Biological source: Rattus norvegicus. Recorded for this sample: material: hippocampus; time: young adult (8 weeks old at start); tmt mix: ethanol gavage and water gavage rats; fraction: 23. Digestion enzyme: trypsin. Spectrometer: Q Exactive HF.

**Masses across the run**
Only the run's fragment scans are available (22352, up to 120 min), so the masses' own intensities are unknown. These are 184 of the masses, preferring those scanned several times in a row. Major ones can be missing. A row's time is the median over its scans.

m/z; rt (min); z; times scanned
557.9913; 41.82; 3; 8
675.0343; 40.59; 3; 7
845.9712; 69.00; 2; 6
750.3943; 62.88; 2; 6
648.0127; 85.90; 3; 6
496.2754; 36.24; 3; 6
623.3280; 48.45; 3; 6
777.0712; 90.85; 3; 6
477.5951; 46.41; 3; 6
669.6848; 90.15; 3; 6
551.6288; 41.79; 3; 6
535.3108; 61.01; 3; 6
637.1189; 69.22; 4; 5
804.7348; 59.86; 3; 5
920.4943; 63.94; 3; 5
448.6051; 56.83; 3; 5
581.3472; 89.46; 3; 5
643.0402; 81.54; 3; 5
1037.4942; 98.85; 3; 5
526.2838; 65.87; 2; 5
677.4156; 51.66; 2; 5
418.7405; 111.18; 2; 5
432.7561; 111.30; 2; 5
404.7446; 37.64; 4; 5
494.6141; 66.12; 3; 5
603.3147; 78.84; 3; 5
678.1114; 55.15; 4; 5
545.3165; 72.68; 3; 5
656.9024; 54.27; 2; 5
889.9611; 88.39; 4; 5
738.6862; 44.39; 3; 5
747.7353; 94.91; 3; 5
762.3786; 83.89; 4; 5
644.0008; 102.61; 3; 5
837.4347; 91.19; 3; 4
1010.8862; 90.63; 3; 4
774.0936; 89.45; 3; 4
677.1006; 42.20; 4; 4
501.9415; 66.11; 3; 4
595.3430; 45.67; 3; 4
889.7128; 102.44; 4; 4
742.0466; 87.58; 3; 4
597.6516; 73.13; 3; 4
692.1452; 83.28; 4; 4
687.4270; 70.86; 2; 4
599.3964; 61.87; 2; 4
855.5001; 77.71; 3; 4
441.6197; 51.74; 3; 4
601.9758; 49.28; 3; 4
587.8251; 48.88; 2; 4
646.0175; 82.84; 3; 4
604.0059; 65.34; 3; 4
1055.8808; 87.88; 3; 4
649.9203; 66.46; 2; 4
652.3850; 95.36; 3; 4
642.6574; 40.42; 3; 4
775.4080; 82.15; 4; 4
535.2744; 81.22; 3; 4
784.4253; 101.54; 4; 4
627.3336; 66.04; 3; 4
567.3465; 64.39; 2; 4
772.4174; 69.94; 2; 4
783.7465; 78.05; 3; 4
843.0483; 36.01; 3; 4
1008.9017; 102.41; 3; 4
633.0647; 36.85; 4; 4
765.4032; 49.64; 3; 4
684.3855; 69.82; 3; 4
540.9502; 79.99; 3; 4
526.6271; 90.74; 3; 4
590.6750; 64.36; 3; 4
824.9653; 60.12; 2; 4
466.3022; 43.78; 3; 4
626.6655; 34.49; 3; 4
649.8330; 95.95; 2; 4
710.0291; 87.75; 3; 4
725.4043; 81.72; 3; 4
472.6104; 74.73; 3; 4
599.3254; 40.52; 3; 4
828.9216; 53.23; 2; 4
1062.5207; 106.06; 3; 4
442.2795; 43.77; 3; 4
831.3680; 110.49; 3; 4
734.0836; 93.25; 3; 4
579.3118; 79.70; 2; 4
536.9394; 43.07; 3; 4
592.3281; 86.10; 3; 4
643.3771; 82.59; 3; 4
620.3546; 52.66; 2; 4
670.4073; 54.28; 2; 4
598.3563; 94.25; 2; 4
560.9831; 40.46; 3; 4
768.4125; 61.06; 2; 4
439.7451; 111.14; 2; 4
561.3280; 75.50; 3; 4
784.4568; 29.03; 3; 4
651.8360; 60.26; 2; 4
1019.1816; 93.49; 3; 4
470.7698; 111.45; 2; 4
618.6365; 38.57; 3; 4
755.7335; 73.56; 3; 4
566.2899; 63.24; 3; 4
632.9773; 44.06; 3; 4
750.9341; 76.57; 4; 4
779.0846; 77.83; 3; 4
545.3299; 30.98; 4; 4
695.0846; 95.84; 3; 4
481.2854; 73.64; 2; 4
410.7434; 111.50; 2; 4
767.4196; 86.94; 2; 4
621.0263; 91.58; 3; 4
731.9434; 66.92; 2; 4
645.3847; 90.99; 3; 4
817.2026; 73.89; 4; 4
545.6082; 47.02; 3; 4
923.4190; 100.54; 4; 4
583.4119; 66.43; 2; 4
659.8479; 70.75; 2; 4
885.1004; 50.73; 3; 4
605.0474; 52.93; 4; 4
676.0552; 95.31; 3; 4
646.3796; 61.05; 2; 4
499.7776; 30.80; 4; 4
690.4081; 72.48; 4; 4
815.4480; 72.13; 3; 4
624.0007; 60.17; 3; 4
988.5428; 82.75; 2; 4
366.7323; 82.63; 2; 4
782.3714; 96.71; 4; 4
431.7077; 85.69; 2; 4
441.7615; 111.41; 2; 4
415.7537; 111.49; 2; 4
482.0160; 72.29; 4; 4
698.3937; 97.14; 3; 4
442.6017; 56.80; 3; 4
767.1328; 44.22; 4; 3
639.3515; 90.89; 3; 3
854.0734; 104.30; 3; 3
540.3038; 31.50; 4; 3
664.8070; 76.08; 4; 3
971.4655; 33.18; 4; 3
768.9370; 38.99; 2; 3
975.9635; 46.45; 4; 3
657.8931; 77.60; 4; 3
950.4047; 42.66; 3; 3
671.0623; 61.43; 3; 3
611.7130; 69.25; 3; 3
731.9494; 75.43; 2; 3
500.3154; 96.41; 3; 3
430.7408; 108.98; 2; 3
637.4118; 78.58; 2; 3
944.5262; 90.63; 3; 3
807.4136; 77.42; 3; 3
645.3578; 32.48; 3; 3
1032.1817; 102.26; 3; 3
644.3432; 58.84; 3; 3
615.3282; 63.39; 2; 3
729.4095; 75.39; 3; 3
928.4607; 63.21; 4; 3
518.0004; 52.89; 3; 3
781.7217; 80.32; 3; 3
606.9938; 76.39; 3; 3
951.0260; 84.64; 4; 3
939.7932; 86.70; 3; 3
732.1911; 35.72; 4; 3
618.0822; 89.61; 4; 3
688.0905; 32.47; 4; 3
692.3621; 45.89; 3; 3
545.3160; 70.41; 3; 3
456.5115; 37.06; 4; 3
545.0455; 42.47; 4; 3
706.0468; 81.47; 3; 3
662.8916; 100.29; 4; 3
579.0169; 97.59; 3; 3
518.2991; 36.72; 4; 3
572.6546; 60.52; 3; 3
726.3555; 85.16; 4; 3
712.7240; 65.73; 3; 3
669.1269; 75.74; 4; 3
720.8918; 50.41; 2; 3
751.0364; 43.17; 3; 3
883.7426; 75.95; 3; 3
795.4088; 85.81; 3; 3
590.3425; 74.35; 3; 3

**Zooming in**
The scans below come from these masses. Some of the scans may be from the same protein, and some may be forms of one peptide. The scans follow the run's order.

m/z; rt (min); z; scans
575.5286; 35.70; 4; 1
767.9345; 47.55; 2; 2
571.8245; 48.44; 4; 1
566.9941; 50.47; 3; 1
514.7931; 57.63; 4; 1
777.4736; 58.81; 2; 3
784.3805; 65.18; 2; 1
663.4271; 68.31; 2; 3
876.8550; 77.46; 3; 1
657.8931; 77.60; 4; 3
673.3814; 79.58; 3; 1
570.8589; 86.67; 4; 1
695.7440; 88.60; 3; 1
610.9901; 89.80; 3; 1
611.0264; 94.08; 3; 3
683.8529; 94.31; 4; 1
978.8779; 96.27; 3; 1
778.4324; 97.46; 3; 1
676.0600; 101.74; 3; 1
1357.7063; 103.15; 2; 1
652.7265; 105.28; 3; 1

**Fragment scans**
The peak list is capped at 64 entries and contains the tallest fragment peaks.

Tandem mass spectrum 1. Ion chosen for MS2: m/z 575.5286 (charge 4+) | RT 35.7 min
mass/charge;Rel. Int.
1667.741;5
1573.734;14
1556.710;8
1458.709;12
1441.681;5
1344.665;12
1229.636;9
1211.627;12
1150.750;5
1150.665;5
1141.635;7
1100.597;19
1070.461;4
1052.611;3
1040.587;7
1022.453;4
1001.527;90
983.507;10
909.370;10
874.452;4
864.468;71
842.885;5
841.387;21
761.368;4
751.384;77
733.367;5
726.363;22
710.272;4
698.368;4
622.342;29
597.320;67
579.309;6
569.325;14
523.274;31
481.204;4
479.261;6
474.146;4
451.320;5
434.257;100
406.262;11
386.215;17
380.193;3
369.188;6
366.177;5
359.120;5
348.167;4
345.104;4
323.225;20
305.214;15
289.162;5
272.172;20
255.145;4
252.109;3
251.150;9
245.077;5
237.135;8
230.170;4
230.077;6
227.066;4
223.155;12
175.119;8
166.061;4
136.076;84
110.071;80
Top candidate: [+304.2071]-EYEDNDEVHIEVHNPR
Assignment confidence: confident
Marked peaks:
* 110.07 = imm(H)
* 136.08 = imm(Y)
* 175.12 = y1
* 223.16 = HI-CO internal
* 227.07 = ED-H2O internal
* 230.08 = DN internal
* 237.14 = VH internal
* 245.08 = ED internal
* 251.15 = HI internal
* 252.11 = HN internal
* 255.15 = y2-NH3
* 272.17 = y2
* 305.21 = cleaved tag
* 345.10 = DND internal
* 348.17 = EVH-H2O internal
* 359.12 = EDN internal
* 366.18 = EVH internal
* 369.19 = y3-NH3
* 380.19 = HIE internal
* 386.22 = y3
* 406.26 = a1
* 434.26 = b1
* 474.15 = EDND internal
* 479.26 = EVHI internal
* 481.20 = DEVH internal
* 523.27 = y4
* 569.33 = a2
* 579.31 = b2-H2O
* 597.32 = b2
* 622.34 = y5
* 698.37 = a3
* 726.36 = b3
* 733.37 = y6-H2O
* 751.38 = y6
* 841.39 = b4
* 842.89 = y14-H2O^2
* 864.47 = y7
* 1001.53 = y8
* 1070.46 = b6
* 1100.60 = y9
* 1211.63 = y10-H2O
* 1229.64 = y10
* 1344.67 = y11
* 1441.68 = y12-NH3
* 1458.71 = y12
* 1556.71 = y13-NH3
* 1573.73 = y13

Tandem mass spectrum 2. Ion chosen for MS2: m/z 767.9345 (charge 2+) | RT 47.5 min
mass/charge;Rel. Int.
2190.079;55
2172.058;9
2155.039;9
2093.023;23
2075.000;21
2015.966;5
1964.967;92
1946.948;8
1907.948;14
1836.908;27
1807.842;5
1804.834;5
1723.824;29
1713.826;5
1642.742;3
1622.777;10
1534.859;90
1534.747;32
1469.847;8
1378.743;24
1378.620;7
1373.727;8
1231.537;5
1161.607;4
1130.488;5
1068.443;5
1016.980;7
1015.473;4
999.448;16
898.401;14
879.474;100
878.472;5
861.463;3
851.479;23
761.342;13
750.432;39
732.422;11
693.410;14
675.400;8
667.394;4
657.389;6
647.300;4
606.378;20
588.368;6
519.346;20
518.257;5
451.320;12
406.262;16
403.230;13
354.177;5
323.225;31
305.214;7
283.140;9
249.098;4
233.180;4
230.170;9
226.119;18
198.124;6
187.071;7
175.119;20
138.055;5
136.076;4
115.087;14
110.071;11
Top candidate: [+304.2071]-ASYLESEK[+304.2071]
Assignment confidence: tentative
Runners-up: [+304.2071]-ISTSSSPPLGQR at M+1 [doubtful]
The fragments do not clearly separate these candidates.
Marked peaks under the best match:
* 136.08 = imm(Y)
* 305.21 = cleaved tag
* 451.32 = y1
* 667.39 = y3
* 1534.86 = parent

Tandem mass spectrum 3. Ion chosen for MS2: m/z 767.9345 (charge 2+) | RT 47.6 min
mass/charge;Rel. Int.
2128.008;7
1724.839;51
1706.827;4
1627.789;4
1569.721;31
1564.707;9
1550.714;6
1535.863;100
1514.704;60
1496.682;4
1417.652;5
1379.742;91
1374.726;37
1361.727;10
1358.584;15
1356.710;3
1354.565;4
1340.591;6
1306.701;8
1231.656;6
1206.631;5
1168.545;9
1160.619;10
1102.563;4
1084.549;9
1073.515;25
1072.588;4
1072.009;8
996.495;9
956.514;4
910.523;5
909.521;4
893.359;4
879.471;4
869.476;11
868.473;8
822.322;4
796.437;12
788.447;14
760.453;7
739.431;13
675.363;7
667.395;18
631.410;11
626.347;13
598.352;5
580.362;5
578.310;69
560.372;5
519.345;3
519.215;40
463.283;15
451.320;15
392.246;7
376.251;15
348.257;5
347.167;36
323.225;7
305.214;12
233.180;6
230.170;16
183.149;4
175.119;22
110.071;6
Top candidate: [+304.2071]-ASYLESEK[+304.2071]
Assignment confidence: fairly confident
Marked peaks:
* 305.21 = cleaved tag
* 348.26 = a1
* 376.25 = b1
* 451.32 = y1
* 463.28 = b2
* 580.36 = y2
* 598.35 = a3
* 626.35 = b3
* 667.40 = y3
* 739.43 = b4
* 796.44 = y4
* 868.47 = b5
* 909.52 = y5
* 1072.59 = y6
* 1084.55 = b7

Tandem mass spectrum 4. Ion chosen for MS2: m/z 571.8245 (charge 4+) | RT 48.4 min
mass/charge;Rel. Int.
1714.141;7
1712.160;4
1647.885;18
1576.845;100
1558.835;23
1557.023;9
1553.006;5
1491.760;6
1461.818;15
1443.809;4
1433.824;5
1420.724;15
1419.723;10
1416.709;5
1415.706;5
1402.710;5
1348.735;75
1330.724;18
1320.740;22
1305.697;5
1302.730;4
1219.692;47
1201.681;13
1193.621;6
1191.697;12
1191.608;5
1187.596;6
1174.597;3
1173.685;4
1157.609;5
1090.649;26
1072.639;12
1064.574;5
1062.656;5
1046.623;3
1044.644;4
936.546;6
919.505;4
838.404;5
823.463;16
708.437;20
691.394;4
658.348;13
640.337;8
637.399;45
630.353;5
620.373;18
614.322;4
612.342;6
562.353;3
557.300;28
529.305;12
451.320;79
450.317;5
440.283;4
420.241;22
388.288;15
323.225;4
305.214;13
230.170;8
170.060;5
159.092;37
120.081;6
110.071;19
Top candidate: [+304.2071]-DHTK[+304.2071]EELDAWK[+304.2071]
Assignment confidence: confident
Marked peaks:
* 110.07 = imm(H)
* 159.09 = imm(W)
* 305.21 = cleaved tag
* 420.24 = b1
* 451.32 = y1
* 529.31 = a2
* 557.30 = b2
* 562.35 = K[+304.2071]E internal
* 620.37 = y2-NH3
* 630.35 = a3
* 637.40 = y2
* 640.34 = b3-H2O
* 658.35 = b3
* 691.39 = K[+304.2071]EE internal
* 708.44 = y3
* 823.46 = y4
* 936.55 = y5
* 1062.66 = a4
* 1072.64 = b4-H2O
* 1090.65 = b4
* 1191.70 = a5
* 1201.68 = b5-H2O
* 1219.69 = b5
* 1320.74 = a6
* 1330.72 = b6-H2O
* 1348.74 = b6
* 1433.82 = a7
* 1443.81 = b7-H2O
* 1461.82 = b7
* 1558.84 = b8-H2O
* 1576.85 = b8
* 1647.89 = b9

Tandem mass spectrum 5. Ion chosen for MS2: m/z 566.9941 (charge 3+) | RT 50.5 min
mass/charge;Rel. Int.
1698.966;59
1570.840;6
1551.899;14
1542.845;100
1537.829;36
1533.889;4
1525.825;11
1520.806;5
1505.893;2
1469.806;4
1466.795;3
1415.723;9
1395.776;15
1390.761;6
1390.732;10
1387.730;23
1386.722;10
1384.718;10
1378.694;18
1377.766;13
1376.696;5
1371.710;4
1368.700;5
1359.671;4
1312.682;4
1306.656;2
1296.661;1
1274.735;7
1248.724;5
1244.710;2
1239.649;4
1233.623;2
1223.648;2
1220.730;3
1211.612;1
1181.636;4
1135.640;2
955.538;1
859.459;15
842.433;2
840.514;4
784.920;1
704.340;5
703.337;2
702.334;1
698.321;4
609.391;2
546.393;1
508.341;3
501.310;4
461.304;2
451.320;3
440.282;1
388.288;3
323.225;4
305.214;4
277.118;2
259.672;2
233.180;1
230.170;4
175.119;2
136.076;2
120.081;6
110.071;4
Top candidate: [+304.2071]-GRPEDK[+304.2071]LEF
Assignment confidence: leaning
Marked peaks:
* 120.08 = imm(F)
* 259.67 = b2^2
* 277.12 = y2-H2O
* 305.21 = cleaved tag
* 501.31 = b2-NH3
* 840.51 = y4
* 842.43 = b5-NH3
* 859.46 = b5
* 955.54 = y5
* 1181.64 = y7
* 1274.74 = b6-NH3
* 1505.89 = a8
* 1533.89 = b8
* 1698.97 = parent

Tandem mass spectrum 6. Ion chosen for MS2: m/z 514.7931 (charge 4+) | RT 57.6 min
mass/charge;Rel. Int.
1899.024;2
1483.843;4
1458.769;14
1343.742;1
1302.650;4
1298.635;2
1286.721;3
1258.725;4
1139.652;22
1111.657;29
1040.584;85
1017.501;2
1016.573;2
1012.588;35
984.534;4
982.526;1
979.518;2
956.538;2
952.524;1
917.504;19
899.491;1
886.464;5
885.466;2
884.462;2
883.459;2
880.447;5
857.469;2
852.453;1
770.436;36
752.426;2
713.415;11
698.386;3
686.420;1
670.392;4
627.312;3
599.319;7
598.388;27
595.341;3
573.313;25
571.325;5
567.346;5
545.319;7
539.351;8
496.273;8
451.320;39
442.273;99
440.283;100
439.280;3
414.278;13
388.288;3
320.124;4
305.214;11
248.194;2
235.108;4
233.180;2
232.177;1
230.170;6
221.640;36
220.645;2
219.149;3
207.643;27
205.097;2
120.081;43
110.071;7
Top candidate: none found

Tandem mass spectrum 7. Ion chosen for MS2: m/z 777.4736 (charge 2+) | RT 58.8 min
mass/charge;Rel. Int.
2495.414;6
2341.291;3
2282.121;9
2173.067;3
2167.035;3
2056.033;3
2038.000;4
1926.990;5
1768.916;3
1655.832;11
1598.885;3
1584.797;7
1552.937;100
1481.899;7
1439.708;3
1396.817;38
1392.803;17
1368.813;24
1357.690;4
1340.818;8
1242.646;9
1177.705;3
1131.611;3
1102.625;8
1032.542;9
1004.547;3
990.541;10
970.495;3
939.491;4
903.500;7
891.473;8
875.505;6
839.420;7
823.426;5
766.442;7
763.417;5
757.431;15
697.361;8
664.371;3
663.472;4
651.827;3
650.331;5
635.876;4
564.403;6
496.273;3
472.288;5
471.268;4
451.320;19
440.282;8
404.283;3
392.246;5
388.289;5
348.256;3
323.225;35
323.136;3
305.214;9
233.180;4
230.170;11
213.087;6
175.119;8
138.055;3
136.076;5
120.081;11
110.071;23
Top candidate: [+304.2071]-SEELQVIK[+304.2071]
Assignment confidence: fairly confident
Marked peaks:
* 305.21 = cleaved tag
* 392.25 = b1
* 451.32 = y1
* 564.40 = y2
* 650.33 = b3
* 663.47 = y3
* 763.42 = b4
* 891.47 = b5
* 990.54 = b6

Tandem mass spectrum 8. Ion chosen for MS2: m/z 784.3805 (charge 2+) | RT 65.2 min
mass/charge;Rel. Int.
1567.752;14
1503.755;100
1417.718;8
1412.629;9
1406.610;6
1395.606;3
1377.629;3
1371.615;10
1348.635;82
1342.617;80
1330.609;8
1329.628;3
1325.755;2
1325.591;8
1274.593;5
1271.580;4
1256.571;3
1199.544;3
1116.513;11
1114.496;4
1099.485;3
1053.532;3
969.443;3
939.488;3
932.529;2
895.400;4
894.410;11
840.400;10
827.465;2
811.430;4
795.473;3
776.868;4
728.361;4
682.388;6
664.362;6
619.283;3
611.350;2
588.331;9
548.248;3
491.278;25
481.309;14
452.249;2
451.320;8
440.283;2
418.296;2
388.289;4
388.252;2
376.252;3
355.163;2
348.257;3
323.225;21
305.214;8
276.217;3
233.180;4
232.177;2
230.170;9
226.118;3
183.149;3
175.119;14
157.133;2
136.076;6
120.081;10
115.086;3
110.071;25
Top candidate: [+304.2071]-M[+15.9949]FEFQNFER
Assignment confidence: fairly confident
Marked peaks:
* 120.08 = imm(F)
* 175.12 = y1
* 305.21 = cleaved tag
* 452.25 = b1
* 548.25 = y4-NH3
* 664.36 = b3-CH4SO
* 728.36 = b3
* 811.43 = b4-CH4SO
* 840.40 = y6
* 939.49 = b5-CH4SO
* 969.44 = y7
* 1053.53 = b6-CH4SO
* 1099.49 = y8-NH3
* 1116.51 = y8
* 1567.75 = parent

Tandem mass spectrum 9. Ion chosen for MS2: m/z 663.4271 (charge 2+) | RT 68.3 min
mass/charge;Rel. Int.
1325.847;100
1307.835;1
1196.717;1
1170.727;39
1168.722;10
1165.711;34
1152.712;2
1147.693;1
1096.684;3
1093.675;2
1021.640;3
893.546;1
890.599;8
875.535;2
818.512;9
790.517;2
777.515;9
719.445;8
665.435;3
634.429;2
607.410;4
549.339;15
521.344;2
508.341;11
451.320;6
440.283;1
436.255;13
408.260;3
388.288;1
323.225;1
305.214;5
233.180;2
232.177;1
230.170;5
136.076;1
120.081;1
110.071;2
Top candidate: [+304.2071]-MLIGVGK[+304.2071]
Assignment confidence: confident
Marked peaks:
* 305.21 = cleaved tag
* 408.26 = a1
* 436.26 = b1
* 451.32 = y1
* 508.34 = y2
* 521.34 = a2
* 549.34 = b2
* 607.41 = y3
* 634.43 = a3
* 719.45 = b4
* 777.52 = y5
* 790.52 = a5
* 818.51 = b5
* 875.54 = b6
* 890.60 = y6
* 1325.85 = parent

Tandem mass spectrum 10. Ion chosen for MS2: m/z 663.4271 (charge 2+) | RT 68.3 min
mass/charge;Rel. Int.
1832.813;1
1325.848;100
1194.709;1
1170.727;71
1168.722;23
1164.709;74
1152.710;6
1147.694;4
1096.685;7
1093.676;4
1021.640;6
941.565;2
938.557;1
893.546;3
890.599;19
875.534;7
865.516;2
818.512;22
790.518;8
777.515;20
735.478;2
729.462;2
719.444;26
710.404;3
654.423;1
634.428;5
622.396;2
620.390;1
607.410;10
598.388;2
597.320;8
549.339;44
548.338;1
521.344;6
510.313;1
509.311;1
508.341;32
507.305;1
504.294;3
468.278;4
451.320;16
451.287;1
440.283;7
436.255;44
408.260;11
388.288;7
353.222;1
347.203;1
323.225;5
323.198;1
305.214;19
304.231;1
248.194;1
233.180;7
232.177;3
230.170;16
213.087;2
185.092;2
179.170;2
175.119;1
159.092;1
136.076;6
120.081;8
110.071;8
Same precursor as scan 9 and at about the same time. The peaks in common include scan 9's b4, b5, b6, y1, y2, y3, y5 and y6.
Top candidate: [+304.2071]-MLIGVGK[+304.2071]
Assignment confidence: fairly confident
Marked peaks:
* 305.21 = cleaved tag
* 408.26 = a1
* 436.26 = b1
* 451.32 = y1
* 508.34 = y2
* 521.34 = a2
* 549.34 = b2
* 607.41 = y3
* 634.43 = a3
* 654.42 = parent-H2O^2
* 719.44 = b4
* 777.52 = y5
* 790.52 = a5
* 818.51 = b5
* 875.53 = b6
* 890.60 = y6
* 1325.85 = parent

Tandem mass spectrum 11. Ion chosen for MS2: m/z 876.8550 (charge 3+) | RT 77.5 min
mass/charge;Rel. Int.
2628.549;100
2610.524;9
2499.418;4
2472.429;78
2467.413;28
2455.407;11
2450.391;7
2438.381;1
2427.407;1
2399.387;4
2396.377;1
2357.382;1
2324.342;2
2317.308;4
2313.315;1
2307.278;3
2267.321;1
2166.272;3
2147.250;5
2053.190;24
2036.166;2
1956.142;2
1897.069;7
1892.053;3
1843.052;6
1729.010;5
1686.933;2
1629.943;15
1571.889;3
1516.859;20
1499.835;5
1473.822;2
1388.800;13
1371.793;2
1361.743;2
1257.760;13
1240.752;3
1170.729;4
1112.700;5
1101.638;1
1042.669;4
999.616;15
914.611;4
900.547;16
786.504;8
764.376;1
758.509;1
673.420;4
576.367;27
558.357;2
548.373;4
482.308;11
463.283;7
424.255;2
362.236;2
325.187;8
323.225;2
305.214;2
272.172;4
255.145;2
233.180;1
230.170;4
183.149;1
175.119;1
Top candidate: [+304.2071]-GTLPLNVIQMSQQK[+304.2071]PLPR
Assignment confidence: confident
Marked peaks:
* 175.12 = y1
* 255.15 = y2-NH3
* 272.17 = y2
* 305.21 = cleaved tag
* 325.19 = PLN internal
* 362.24 = b1
* 424.26 = PLNV internal
* 463.28 = b2
* 482.31 = y4
* 548.37 = a3
* 558.36 = b3-H2O
* 576.37 = b3
* 673.42 = b4
* 758.51 = a5
* 786.50 = b5
* 900.55 = b6
* 914.61 = y5
* 999.62 = b7
* 1042.67 = y6
* 1112.70 = b8
* 1170.73 = y7
* 1240.75 = b9
* 1257.76 = y8
* 1371.79 = b10
* 1388.80 = y9
* 1499.84 = y10-NH3
* 1516.86 = y10
* 1629.94 = y11
* 1729.01 = y12
* 1843.05 = y13
* 1956.14 = y14
* 2036.17 = y15-NH3
* 2053.19 = y15
* 2147.25 = b14
* 2166.27 = y16
* 2267.32 = y17
* 2357.38 = b16
* 2628.55 = parent

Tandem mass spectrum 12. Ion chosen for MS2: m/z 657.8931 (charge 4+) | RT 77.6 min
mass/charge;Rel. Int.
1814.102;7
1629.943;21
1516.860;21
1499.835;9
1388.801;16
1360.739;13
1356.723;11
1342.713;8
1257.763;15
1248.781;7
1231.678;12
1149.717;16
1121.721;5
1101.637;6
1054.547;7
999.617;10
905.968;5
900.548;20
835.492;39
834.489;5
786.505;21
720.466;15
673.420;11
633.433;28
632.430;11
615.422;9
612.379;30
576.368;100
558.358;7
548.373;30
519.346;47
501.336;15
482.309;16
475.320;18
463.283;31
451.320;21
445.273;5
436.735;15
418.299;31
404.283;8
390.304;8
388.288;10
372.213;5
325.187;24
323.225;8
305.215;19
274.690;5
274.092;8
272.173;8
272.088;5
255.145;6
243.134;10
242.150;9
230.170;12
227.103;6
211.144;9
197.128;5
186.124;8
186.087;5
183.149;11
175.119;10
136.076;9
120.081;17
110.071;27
Same neutral mass as scan 11, at another charge and at about the same time. The peaks in common include that scan's b7, y1, y2, y4, y8, y9, y10 and y11.
Top candidate: [+304.2071]-GTLPLNVIQMSQQK[+304.2071]PLPR
Assignment confidence: confident
Marked peaks:
* 175.12 = y1
* 255.15 = y2-NH3
* 272.17 = y2
* 305.22 = cleaved tag
* 325.19 = PLN internal
* 445.27 = b2-H2O
* 463.28 = b2
* 482.31 = y4
* 548.37 = a3
* 558.36 = b3-H2O
* 576.37 = b3
* 673.42 = b4
* 786.51 = b5
* 900.55 = b6
* 999.62 = b7
* 1257.76 = y8
* 1388.80 = y9
* 1499.84 = y10-NH3
* 1516.86 = y10
* 1629.94 = y11

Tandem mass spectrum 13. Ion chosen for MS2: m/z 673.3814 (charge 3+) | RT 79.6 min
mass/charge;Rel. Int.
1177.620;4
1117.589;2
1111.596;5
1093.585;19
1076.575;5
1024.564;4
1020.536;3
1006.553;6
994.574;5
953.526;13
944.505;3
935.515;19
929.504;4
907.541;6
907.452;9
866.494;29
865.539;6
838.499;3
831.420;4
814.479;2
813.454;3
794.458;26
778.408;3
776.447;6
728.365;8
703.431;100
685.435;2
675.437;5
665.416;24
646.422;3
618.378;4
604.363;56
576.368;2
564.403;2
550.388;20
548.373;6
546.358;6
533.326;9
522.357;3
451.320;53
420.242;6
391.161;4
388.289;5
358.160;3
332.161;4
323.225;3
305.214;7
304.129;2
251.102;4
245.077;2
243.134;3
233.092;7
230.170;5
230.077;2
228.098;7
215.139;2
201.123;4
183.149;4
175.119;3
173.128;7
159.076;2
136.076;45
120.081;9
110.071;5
Top candidate: [+304.2071]-DLAVYSASLEDVK[+304.2071]
Assignment confidence: confident
Marked peaks:
* 136.08 = imm(Y)
* 159.08 = SA internal
* 173.13 = SL-CO internal
* 201.12 = SL internal
* 215.14 = LE-CO internal
* 233.09 = YS-H2O internal
* 243.13 = LE internal
* 245.08 = ED internal
* 251.10 = YS internal
* 305.21 = cleaved tag
* 358.16 = LED internal
* 420.24 = b1
* 451.32 = y1
* 533.33 = b2
* 550.39 = y2
* 576.37 = a3
* 604.36 = b3
* 665.42 = y3
* 675.44 = a4
* 703.43 = b4
* 776.45 = y4-H2O
* 794.46 = y4
* 838.50 = a5
* 866.49 = b5
* 907.54 = y5
* 935.52 = b6-H2O
* 953.53 = b6
* 994.57 = y6
* 1006.55 = b7-H2O
* 1024.56 = b7
* 1093.59 = b8-H2O
* 1111.60 = b8

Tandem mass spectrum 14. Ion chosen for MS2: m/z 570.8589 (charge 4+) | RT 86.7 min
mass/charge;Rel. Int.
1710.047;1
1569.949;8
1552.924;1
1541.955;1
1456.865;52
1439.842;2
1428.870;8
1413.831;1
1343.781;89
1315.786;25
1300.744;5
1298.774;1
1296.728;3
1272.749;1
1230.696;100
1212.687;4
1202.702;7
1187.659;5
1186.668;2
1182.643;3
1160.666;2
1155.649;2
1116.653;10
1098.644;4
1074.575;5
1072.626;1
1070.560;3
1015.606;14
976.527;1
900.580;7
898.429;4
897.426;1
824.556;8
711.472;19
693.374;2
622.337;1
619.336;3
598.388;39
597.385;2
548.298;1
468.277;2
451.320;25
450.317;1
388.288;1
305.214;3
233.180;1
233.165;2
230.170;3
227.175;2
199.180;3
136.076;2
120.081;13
Top candidate: [+304.2071]-YK[+304.2071]DTNLLILFK[+304.2071]
Assignment confidence: confident
Marked peaks:
* 120.08 = imm(F)
* 136.08 = imm(Y)
* 199.18 = LL-CO internal
* 227.18 = LL internal
* 305.21 = cleaved tag
* 451.32 = y1
* 468.28 = b1
* 598.39 = y2
* 711.47 = y3
* 824.56 = y4
* 900.58 = b2
* 1015.61 = b3
* 1098.64 = b4-H2O
* 1116.65 = b4
* 1202.70 = a5
* 1212.69 = b5-H2O
* 1230.70 = b5
* 1315.79 = a6
* 1343.78 = b6
* 1428.87 = a7
* 1439.84 = b7-NH3
* 1456.87 = b7
* 1541.96 = a8
* 1552.92 = b8-NH3
* 1569.95 = b8

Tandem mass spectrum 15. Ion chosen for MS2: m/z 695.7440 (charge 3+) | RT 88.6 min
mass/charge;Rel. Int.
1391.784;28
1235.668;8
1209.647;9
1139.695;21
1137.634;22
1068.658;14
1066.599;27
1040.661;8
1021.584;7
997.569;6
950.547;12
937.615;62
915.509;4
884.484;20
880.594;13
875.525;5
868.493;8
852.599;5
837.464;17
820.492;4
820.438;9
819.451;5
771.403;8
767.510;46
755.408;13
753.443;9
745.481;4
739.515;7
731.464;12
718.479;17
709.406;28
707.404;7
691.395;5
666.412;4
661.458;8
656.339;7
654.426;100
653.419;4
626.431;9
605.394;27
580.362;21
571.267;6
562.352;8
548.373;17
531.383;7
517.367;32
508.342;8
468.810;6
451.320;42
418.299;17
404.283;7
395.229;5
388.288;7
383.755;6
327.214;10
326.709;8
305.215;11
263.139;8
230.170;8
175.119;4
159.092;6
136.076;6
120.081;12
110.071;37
Top candidate: [+304.2071]-LPHLWDAMVGPLK[+304.2071]
Assignment confidence: confident
Marked peaks:
* 110.07 = imm(H)
* 159.09 = imm(W)
* 305.22 = cleaved tag
* 326.71 = b3^2
* 418.30 = b1
* 451.32 = y1
* 661.46 = y3
* 718.48 = y4
* 1066.60 = b6
* 1137.63 = b7

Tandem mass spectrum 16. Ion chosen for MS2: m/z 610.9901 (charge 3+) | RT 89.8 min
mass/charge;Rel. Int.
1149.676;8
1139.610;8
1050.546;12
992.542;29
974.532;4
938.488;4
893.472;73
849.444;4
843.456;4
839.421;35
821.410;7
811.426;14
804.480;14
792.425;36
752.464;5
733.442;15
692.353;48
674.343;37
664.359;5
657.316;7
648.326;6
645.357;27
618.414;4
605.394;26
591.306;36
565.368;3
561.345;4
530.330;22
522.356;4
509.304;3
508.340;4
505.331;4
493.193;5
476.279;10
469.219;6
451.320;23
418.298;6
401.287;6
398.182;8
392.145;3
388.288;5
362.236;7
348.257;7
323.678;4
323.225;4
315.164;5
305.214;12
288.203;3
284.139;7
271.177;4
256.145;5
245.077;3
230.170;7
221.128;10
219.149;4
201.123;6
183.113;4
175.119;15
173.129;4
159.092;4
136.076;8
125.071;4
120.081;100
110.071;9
Top candidate: [+304.2071]-GNDTFVTFDEILR
Assignment confidence: confident
Marked peaks:
* 120.08 = imm(F)
* 173.13 = VT-CO internal
* 175.12 = y1
* 183.11 = VT-H2O internal
* 201.12 = VT internal
* 245.08 = DE internal
* 271.18 = y2-NH3
* 288.20 = y2
* 305.21 = cleaved tag
* 362.24 = b1
* 392.15 = FDE internal
* 401.29 = y3
* 476.28 = b2
* 493.19 = TFDE internal
* 530.33 = y4
* 591.31 = b3
* 645.36 = y5
* 664.36 = a4
* 674.34 = b4-H2O
* 692.35 = b4
* 792.43 = y6
* 811.43 = a5
* 821.41 = b5-H2O
* 839.42 = b5
* 893.47 = y7
* 938.49 = b6
* 974.53 = y8-H2O
* 992.54 = y8
* 1139.61 = y9

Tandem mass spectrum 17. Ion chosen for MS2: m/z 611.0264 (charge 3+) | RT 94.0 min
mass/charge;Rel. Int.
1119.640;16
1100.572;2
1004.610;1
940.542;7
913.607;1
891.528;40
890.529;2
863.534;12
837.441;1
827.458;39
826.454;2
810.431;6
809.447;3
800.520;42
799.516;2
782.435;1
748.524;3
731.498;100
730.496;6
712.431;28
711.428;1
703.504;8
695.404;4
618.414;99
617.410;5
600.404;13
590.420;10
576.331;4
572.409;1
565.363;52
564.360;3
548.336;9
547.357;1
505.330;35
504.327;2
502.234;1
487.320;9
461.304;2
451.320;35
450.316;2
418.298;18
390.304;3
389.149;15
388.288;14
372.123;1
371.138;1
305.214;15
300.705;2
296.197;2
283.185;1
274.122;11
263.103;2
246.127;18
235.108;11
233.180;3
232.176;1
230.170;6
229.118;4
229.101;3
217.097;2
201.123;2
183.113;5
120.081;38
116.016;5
Top candidate: [+304.2071]-LSLLC[+57.0215]IDFNK[+304.2071]
Assignment confidence: confident
Marked peaks:
* 120.08 = imm(F)
* 183.11 = SL-H2O internal
* 201.12 = SL internal
* 229.12 = ID internal
* 235.11 = DF-CO internal
* 246.13 = LC[+57.0215]-CO internal
* 263.10 = DF internal
* 274.12 = LC[+57.0215] internal
* 283.19 = y2^2
* 305.21 = cleaved tag
* 389.15 = C[+57.0215]ID internal
* 390.30 = a1
* 418.30 = b1
* 451.32 = y1
* 487.32 = b2-H2O
* 502.23 = LC[+57.0215]ID internal
* 505.33 = b2
* 548.34 = y2-NH3
* 565.36 = y2
* 590.42 = a3
* 600.40 = b3-H2O
* 618.41 = b3
* 695.40 = y3-NH3
* 703.50 = a4
* 712.43 = y3
* 731.50 = b4
* 809.45 = y4-H2O
* 810.43 = y4-NH3
* 827.46 = y4
* 863.53 = a5
* 891.53 = b5
* 940.54 = y5
* 1004.61 = b6
* 1100.57 = y6
* 1119.64 = b7

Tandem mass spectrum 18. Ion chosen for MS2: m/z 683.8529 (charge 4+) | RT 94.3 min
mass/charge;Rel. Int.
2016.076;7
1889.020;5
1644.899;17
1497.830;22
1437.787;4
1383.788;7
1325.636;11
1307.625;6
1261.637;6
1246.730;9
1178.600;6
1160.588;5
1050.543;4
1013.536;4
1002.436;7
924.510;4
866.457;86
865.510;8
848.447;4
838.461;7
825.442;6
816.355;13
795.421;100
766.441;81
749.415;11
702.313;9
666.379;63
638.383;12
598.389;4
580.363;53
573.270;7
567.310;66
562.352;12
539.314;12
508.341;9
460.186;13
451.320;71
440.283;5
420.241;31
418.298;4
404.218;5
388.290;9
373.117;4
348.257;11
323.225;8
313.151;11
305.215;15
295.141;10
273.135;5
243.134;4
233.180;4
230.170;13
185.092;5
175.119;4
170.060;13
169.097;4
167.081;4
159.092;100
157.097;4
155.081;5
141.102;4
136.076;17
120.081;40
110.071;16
Top candidate: [+304.2071]-DFVEAPSQM[+15.9949]LENWVWEK[+304.2071]
Assignment confidence: confident
Marked peaks:
* 120.08 = imm(F)
* 141.10 = AP-CO internal
* 157.10 = PS-CO internal
* 159.09 = imm(W)
* 167.08 = PS-H2O internal
* 169.10 = AP internal
* 185.09 = PS internal
* 243.13 = LE internal
* 295.14 = PSQ-H2O internal
* 305.22 = cleaved tag
* 313.15 = PSQ internal
* 420.24 = b1
* 451.32 = y1
* 460.19 = PSQM[+15.9949] internal
* 539.31 = a2
* 562.35 = y2-H2O
* 567.31 = b2
* 573.27 = PSQM[+15.9949]L internal
* 580.36 = y2
* 638.38 = a3
* 666.38 = b3
* 702.31 = PSQM[+15.9949]LE internal
* 749.42 = y3-NH3
* 766.44 = y3
* 795.42 = b4
* 838.46 = a5
* 848.45 = b5-H2O
* 865.51 = y4
* 866.46 = b5
* 1050.54 = b7
* 1160.59 = b8-H2O
* 1178.60 = b8
* 1261.64 = b9-CH4SO
* 1307.63 = b9-H2O
* 1325.64 = b9

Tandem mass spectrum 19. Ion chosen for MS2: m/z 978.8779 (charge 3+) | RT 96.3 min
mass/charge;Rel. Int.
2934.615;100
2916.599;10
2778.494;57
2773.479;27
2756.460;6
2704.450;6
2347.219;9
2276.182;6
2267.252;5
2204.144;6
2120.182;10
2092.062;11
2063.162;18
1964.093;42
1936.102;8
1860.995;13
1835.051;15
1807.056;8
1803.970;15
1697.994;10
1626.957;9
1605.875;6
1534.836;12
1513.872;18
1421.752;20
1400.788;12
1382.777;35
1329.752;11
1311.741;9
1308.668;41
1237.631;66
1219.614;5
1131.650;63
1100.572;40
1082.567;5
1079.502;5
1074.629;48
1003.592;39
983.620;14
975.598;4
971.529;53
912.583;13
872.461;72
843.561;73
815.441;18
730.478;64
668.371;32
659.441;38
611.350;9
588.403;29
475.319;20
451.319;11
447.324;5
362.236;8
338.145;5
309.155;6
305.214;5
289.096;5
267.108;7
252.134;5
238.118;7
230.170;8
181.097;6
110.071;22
Top candidate: [+304.2071]-GLIAAIC[+57.0215]AGPTALLAHEVGFGC[+57.0215]K[+304.2071]
Assignment confidence: confident
Marked peaks:
* 110.07 = imm(H)
* 267.11 = HE internal
* 289.10 = C[+57.0215]AG internal
* 305.21 = cleaved tag
* 338.15 = AHE internal
* 362.24 = b1
* 447.32 = a2
* 451.32 = y1
* 475.32 = b2
* 588.40 = b3
* 611.35 = y2
* 659.44 = b4
* 668.37 = y3
* 730.48 = b5
* 815.44 = y4
* 843.56 = b6
* 872.46 = y5
* 971.53 = y6
* 975.60 = a7
* 1003.59 = b7
* 1074.63 = b8
* 1082.57 = y7-H2O
* 1100.57 = y7
* 1131.65 = b9
* 1219.61 = y8-H2O
* 1237.63 = y8
* 1308.67 = y9
* 1311.74 = b11-H2O
* 1329.75 = b11
* 1382.78 = b12-H2O
* 1400.79 = b12
* 1421.75 = y10
* 1513.87 = b13
* 1534.84 = y11
* 1605.88 = y12
* 1626.96 = b14
* 1697.99 = b15
* 1803.97 = y14
* 1807.06 = a16
* 1835.05 = b16
* 1861.00 = y15
* 1936.10 = a17
* 1964.09 = b17
* 2063.16 = b18
* 2092.06 = y17
* 2120.18 = b19
* 2267.25 = b20
* 2276.18 = y19
* 2347.22 = y20
* 2934.62 = parent

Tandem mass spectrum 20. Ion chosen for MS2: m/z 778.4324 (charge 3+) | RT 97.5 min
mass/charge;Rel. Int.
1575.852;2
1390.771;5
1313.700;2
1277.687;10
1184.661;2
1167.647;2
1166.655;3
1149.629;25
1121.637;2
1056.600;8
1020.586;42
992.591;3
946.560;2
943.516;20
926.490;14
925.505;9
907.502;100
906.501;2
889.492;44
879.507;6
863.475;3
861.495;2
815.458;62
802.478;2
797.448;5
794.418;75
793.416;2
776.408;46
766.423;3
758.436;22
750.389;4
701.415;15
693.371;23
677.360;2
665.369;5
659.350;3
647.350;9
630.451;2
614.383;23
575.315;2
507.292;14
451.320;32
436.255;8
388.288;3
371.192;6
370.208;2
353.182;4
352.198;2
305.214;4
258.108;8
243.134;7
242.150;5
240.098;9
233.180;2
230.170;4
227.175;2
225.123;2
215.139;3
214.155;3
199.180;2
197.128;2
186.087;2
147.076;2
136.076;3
Top candidate: [+304.2071]-MAWTLIEQLQGGSYK[+304.2071]
Assignment confidence: confident
Marked peaks:
* 136.08 = imm(Y)
* 186.09 = QG internal
* 197.13 = TL-H2O internal
* 199.18 = LI-CO internal
* 214.16 = QL-CO internal
* 215.14 = TL internal
* 225.12 = IE-H2O internal
* 227.18 = LI internal
* 240.10 = EQ-H2O internal
* 242.15 = QL internal
* 243.13 = IE internal
* 258.11 = EQ internal
* 305.21 = cleaved tag
* 353.18 = IEQ-H2O internal
* 370.21 = QLQ internal
* 371.19 = IEQ internal
* 436.26 = b1
* 451.32 = y1
* 507.29 = b2
* 614.38 = y2
* 693.37 = b3
* 701.42 = y3
* 758.44 = y4
* 766.42 = a4
* 776.41 = b4-H2O
* 794.42 = b4
* 797.45 = y5-H2O
* 815.46 = y5
* 879.51 = a5
* 889.49 = b5-H2O
* 907.50 = b5
* 925.51 = y6-H2O
* 926.49 = y6-NH3
* 943.52 = y6
* 992.59 = a6
* 1020.59 = b6
* 1056.60 = y7
* 1121.64 = a7
* 1149.63 = b7
* 1166.66 = y8-H2O
* 1184.66 = y8
* 1277.69 = b8
* 1313.70 = y9
* 1390.77 = b9
* 1575.85 = b11

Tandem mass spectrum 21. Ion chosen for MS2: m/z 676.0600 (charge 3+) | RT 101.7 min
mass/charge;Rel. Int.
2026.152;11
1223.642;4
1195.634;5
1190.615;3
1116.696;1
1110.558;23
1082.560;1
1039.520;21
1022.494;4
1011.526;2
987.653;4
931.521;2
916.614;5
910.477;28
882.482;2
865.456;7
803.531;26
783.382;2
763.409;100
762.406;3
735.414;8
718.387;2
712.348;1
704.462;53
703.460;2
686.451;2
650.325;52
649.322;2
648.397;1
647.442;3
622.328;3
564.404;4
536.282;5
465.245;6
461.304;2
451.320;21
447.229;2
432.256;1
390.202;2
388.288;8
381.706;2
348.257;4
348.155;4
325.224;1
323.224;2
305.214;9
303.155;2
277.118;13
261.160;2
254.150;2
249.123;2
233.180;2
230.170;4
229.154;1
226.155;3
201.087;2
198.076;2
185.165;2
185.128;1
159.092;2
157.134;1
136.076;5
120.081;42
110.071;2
Top candidate: [+304.2071]-C[+57.0215]ANLFEALVGT[-18.0106]LK[+304.2071]
Assignment confidence: fairly confident
Marked peaks:
* 120.08 = imm(F)
* 157.13 = AL-CO internal
* 185.13 = AL internal
* 201.09 = EA internal
* 249.12 = FE-CO internal
* 254.15 = GT[-18.0106]L internal
* 261.16 = LF internal
* 277.12 = FE internal
* 305.21 = cleaved tag
* 348.16 = FEA internal
* 390.20 = LFE internal
* 451.32 = y1
* 465.25 = b1
* 536.28 = b2
* 564.40 = y2
* 622.33 = a3
* 647.44 = y3
* 650.33 = b3
* 686.45 = y4-H2O
* 704.46 = y4
* 735.41 = a4
* 763.41 = b4
* 803.53 = y5
* 882.48 = a5
* 910.48 = b5
* 916.61 = y6
* 987.65 = y7
* 1011.53 = a6
* 1022.49 = b6-NH3
* 1039.52 = b6
* 1082.56 = a7
* 1110.56 = b7
* 1116.70 = y8
* 1223.64 = b8
* 2026.15 = parent

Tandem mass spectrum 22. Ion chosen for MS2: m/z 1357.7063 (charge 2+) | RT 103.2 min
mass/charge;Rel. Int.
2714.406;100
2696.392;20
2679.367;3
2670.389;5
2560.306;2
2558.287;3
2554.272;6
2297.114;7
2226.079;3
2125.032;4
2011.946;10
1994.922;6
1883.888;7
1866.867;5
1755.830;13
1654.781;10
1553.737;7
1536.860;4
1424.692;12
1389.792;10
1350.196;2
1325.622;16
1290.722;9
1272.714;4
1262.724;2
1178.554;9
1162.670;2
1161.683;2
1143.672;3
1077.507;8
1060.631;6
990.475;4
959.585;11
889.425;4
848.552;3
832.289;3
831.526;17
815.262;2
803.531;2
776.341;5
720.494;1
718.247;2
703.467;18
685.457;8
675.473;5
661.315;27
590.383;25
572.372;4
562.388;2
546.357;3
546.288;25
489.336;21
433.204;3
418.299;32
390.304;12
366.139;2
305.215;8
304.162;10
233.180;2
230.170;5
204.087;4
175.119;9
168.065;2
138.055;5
Top candidate: [+304.2071]-IATIQQTTEVFTSTLDDLEER
Assignment confidence: confident
Marked peaks:
* 175.12 = y1
* 304.16 = y2
* 305.22 = cleaved tag
* 390.30 = a1
* 418.30 = b1
* 433.20 = y3
* 489.34 = b2
* 546.29 = y4
* 562.39 = a3
* 572.37 = b3-H2O
* 590.38 = b3
* 661.32 = y5
* 675.47 = a4
* 685.46 = b4-H2O
* 703.47 = b4
* 776.34 = y6
* 803.53 = a5
* 831.53 = b5
* 889.43 = y7
* 959.59 = b6
* 990.48 = y8
* 1060.63 = b7
* 1077.51 = y9
* 1143.67 = b8-H2O
* 1161.68 = b8
* 1178.55 = y10
* 1262.72 = a9
* 1272.71 = b9-H2O
* 1290.72 = b9
* 1325.62 = y11
* 1389.79 = b10
* 1424.69 = y12
* 1536.86 = b11
* 1553.74 = y13
* 1654.78 = y14
* 1755.83 = y15
* 1866.87 = y16-NH3
* 1883.89 = y16
* 1994.92 = y17-NH3
* 2011.95 = y17
* 2125.03 = y18
* 2226.08 = y19
* 2297.11 = y20
* 2714.41 = parent

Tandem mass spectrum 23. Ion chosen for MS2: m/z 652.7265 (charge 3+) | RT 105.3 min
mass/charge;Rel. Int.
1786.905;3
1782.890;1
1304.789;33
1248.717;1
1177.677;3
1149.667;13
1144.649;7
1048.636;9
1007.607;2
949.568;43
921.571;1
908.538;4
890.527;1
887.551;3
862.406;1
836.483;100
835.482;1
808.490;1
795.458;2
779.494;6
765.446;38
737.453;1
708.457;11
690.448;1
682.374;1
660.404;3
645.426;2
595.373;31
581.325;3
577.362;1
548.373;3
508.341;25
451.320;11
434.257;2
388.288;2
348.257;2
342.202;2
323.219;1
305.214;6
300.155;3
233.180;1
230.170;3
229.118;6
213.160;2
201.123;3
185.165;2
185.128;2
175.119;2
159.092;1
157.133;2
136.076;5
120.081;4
Top candidate: [+304.2071]-EFALAIVEALSGK[+304.2071]
Assignment confidence: confident
Marked peaks:
* 120.08 = imm(F)
* 157.13 = AL-CO internal
* 185.13 = AL internal
* 185.17 = IV-CO internal
* 201.12 = LS internal
* 213.16 = IV internal
* 229.12 = VE internal
* 300.16 = VEA internal
* 305.21 = cleaved tag
* 342.20 = IVE internal
* 434.26 = b1
* 451.32 = y1
* 508.34 = y2
* 577.36 = y3-H2O
* 581.33 = b2
* 595.37 = y3
* 690.45 = y4-H2O
* 708.46 = y4
* 737.45 = a4
* 765.45 = b4
* 779.49 = y5
* 808.49 = a5
* 836.48 = b5
* 890.53 = y6-H2O
* 908.54 = y6
* 921.57 = a6
* 949.57 = b6
* 1007.61 = y7
* 1048.64 = b7
* 1177.68 = b8
* 1248.72 = b9

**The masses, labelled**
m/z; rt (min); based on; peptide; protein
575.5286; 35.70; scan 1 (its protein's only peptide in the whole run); [+304.2071]-EYEDNDEVHIEVHNPR; Cpsf3 (rests on one peptide)
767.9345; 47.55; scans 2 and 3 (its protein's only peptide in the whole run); [+304.2071]-ASYLESEK[+304.2071]; Islr2 (rests on one peptide)
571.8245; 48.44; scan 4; [+304.2071]-DHTK[+304.2071]EELDAWK[+304.2071]; Vwa8
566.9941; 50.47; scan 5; [+304.2071]-GRPEDK[+304.2071]LEF (uncertain); Dgkb, if the peptide is right
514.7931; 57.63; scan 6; not assigned; -
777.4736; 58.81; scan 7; [+304.2071]-SEELQVIK[+304.2071]; Vwa8
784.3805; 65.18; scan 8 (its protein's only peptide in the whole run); [+304.2071]-M[+15.9949]FEFQNFER; Mfn2 (rests on one peptide)
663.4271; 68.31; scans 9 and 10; [+304.2071]-MLIGVGK[+304.2071]; Dgkb
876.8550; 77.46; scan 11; [+304.2071]-GTLPLNVIQMSQQK[+304.2071]PLPR; Shisa6
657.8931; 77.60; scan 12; [+304.2071]-GTLPLNVIQMSQQK[+304.2071]PLPR; Shisa6
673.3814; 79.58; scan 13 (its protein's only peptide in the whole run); [+304.2071]-DLAVYSASLEDVK[+304.2071]; Tsc2 (rests on one peptide)
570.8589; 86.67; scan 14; [+304.2071]-YK[+304.2071]DTNLLILFK[+304.2071]; Ssb
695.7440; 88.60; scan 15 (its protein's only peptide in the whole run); [+304.2071]-LPHLWDAMVGPLK[+304.2071]; Btaf1 (rests on one peptide)
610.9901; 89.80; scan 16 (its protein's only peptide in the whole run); [+304.2071]-GNDTFVTFDEILR; Mre11 (rests on one peptide)
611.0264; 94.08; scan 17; [+304.2071]-LSLLC[+57.0215]IDFNK[+304.2071]; Thop1
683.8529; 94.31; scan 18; [+304.2071]-DFVEAPSQM[+15.9949]LENWVWEK[+304.2071]; Thop1
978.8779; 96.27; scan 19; [+304.2071]-GLIAAIC[+57.0215]AGPTALLAHEVGFGC[+57.0215]K[+304.2071]; Park7
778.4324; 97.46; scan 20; [+304.2071]-MAWTLIEQLQGGSYK[+304.2071]; Gabbr1
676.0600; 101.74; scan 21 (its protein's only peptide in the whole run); [+304.2071]-C[+57.0215]ANLFEALVGT[-18.0106]LK[+304.2071]; Abracl (rests on one peptide)
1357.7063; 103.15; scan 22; [+304.2071]-IATIQQTTEVFTSTLDDLEER; Gabbr1
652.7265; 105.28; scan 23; [+304.2071]-EFALAIVEALSGK[+304.2071]; Park7

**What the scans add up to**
- Scans 4 and 7: 2 peptides of von Willebrand factor A domain-containing protein 8 (Vwa8, A0A0G2K3W1). These scans cover residues 217-227 and 613-620 of its 1905 residues.
- Scans 17 and 18: 2 peptides of Thimet oligopeptidase (Thop1, P24155). These scans cover residues 171-180 and 499-515 of its 687 residues.
- Scans 19 and 23: 2 peptides of Parkinson disease protein 7 homolog (Park7, O88767). These scans cover residues 100-122 and 163-175 of its 189 residues.
- Scans 20 and 22: 2 peptides of Gamma-aminobutyric acid type B receptor subunit 1 (Gabbr1, Q9Z0U4). These scans cover residues 308-328 and 533-547 of its 960 residues.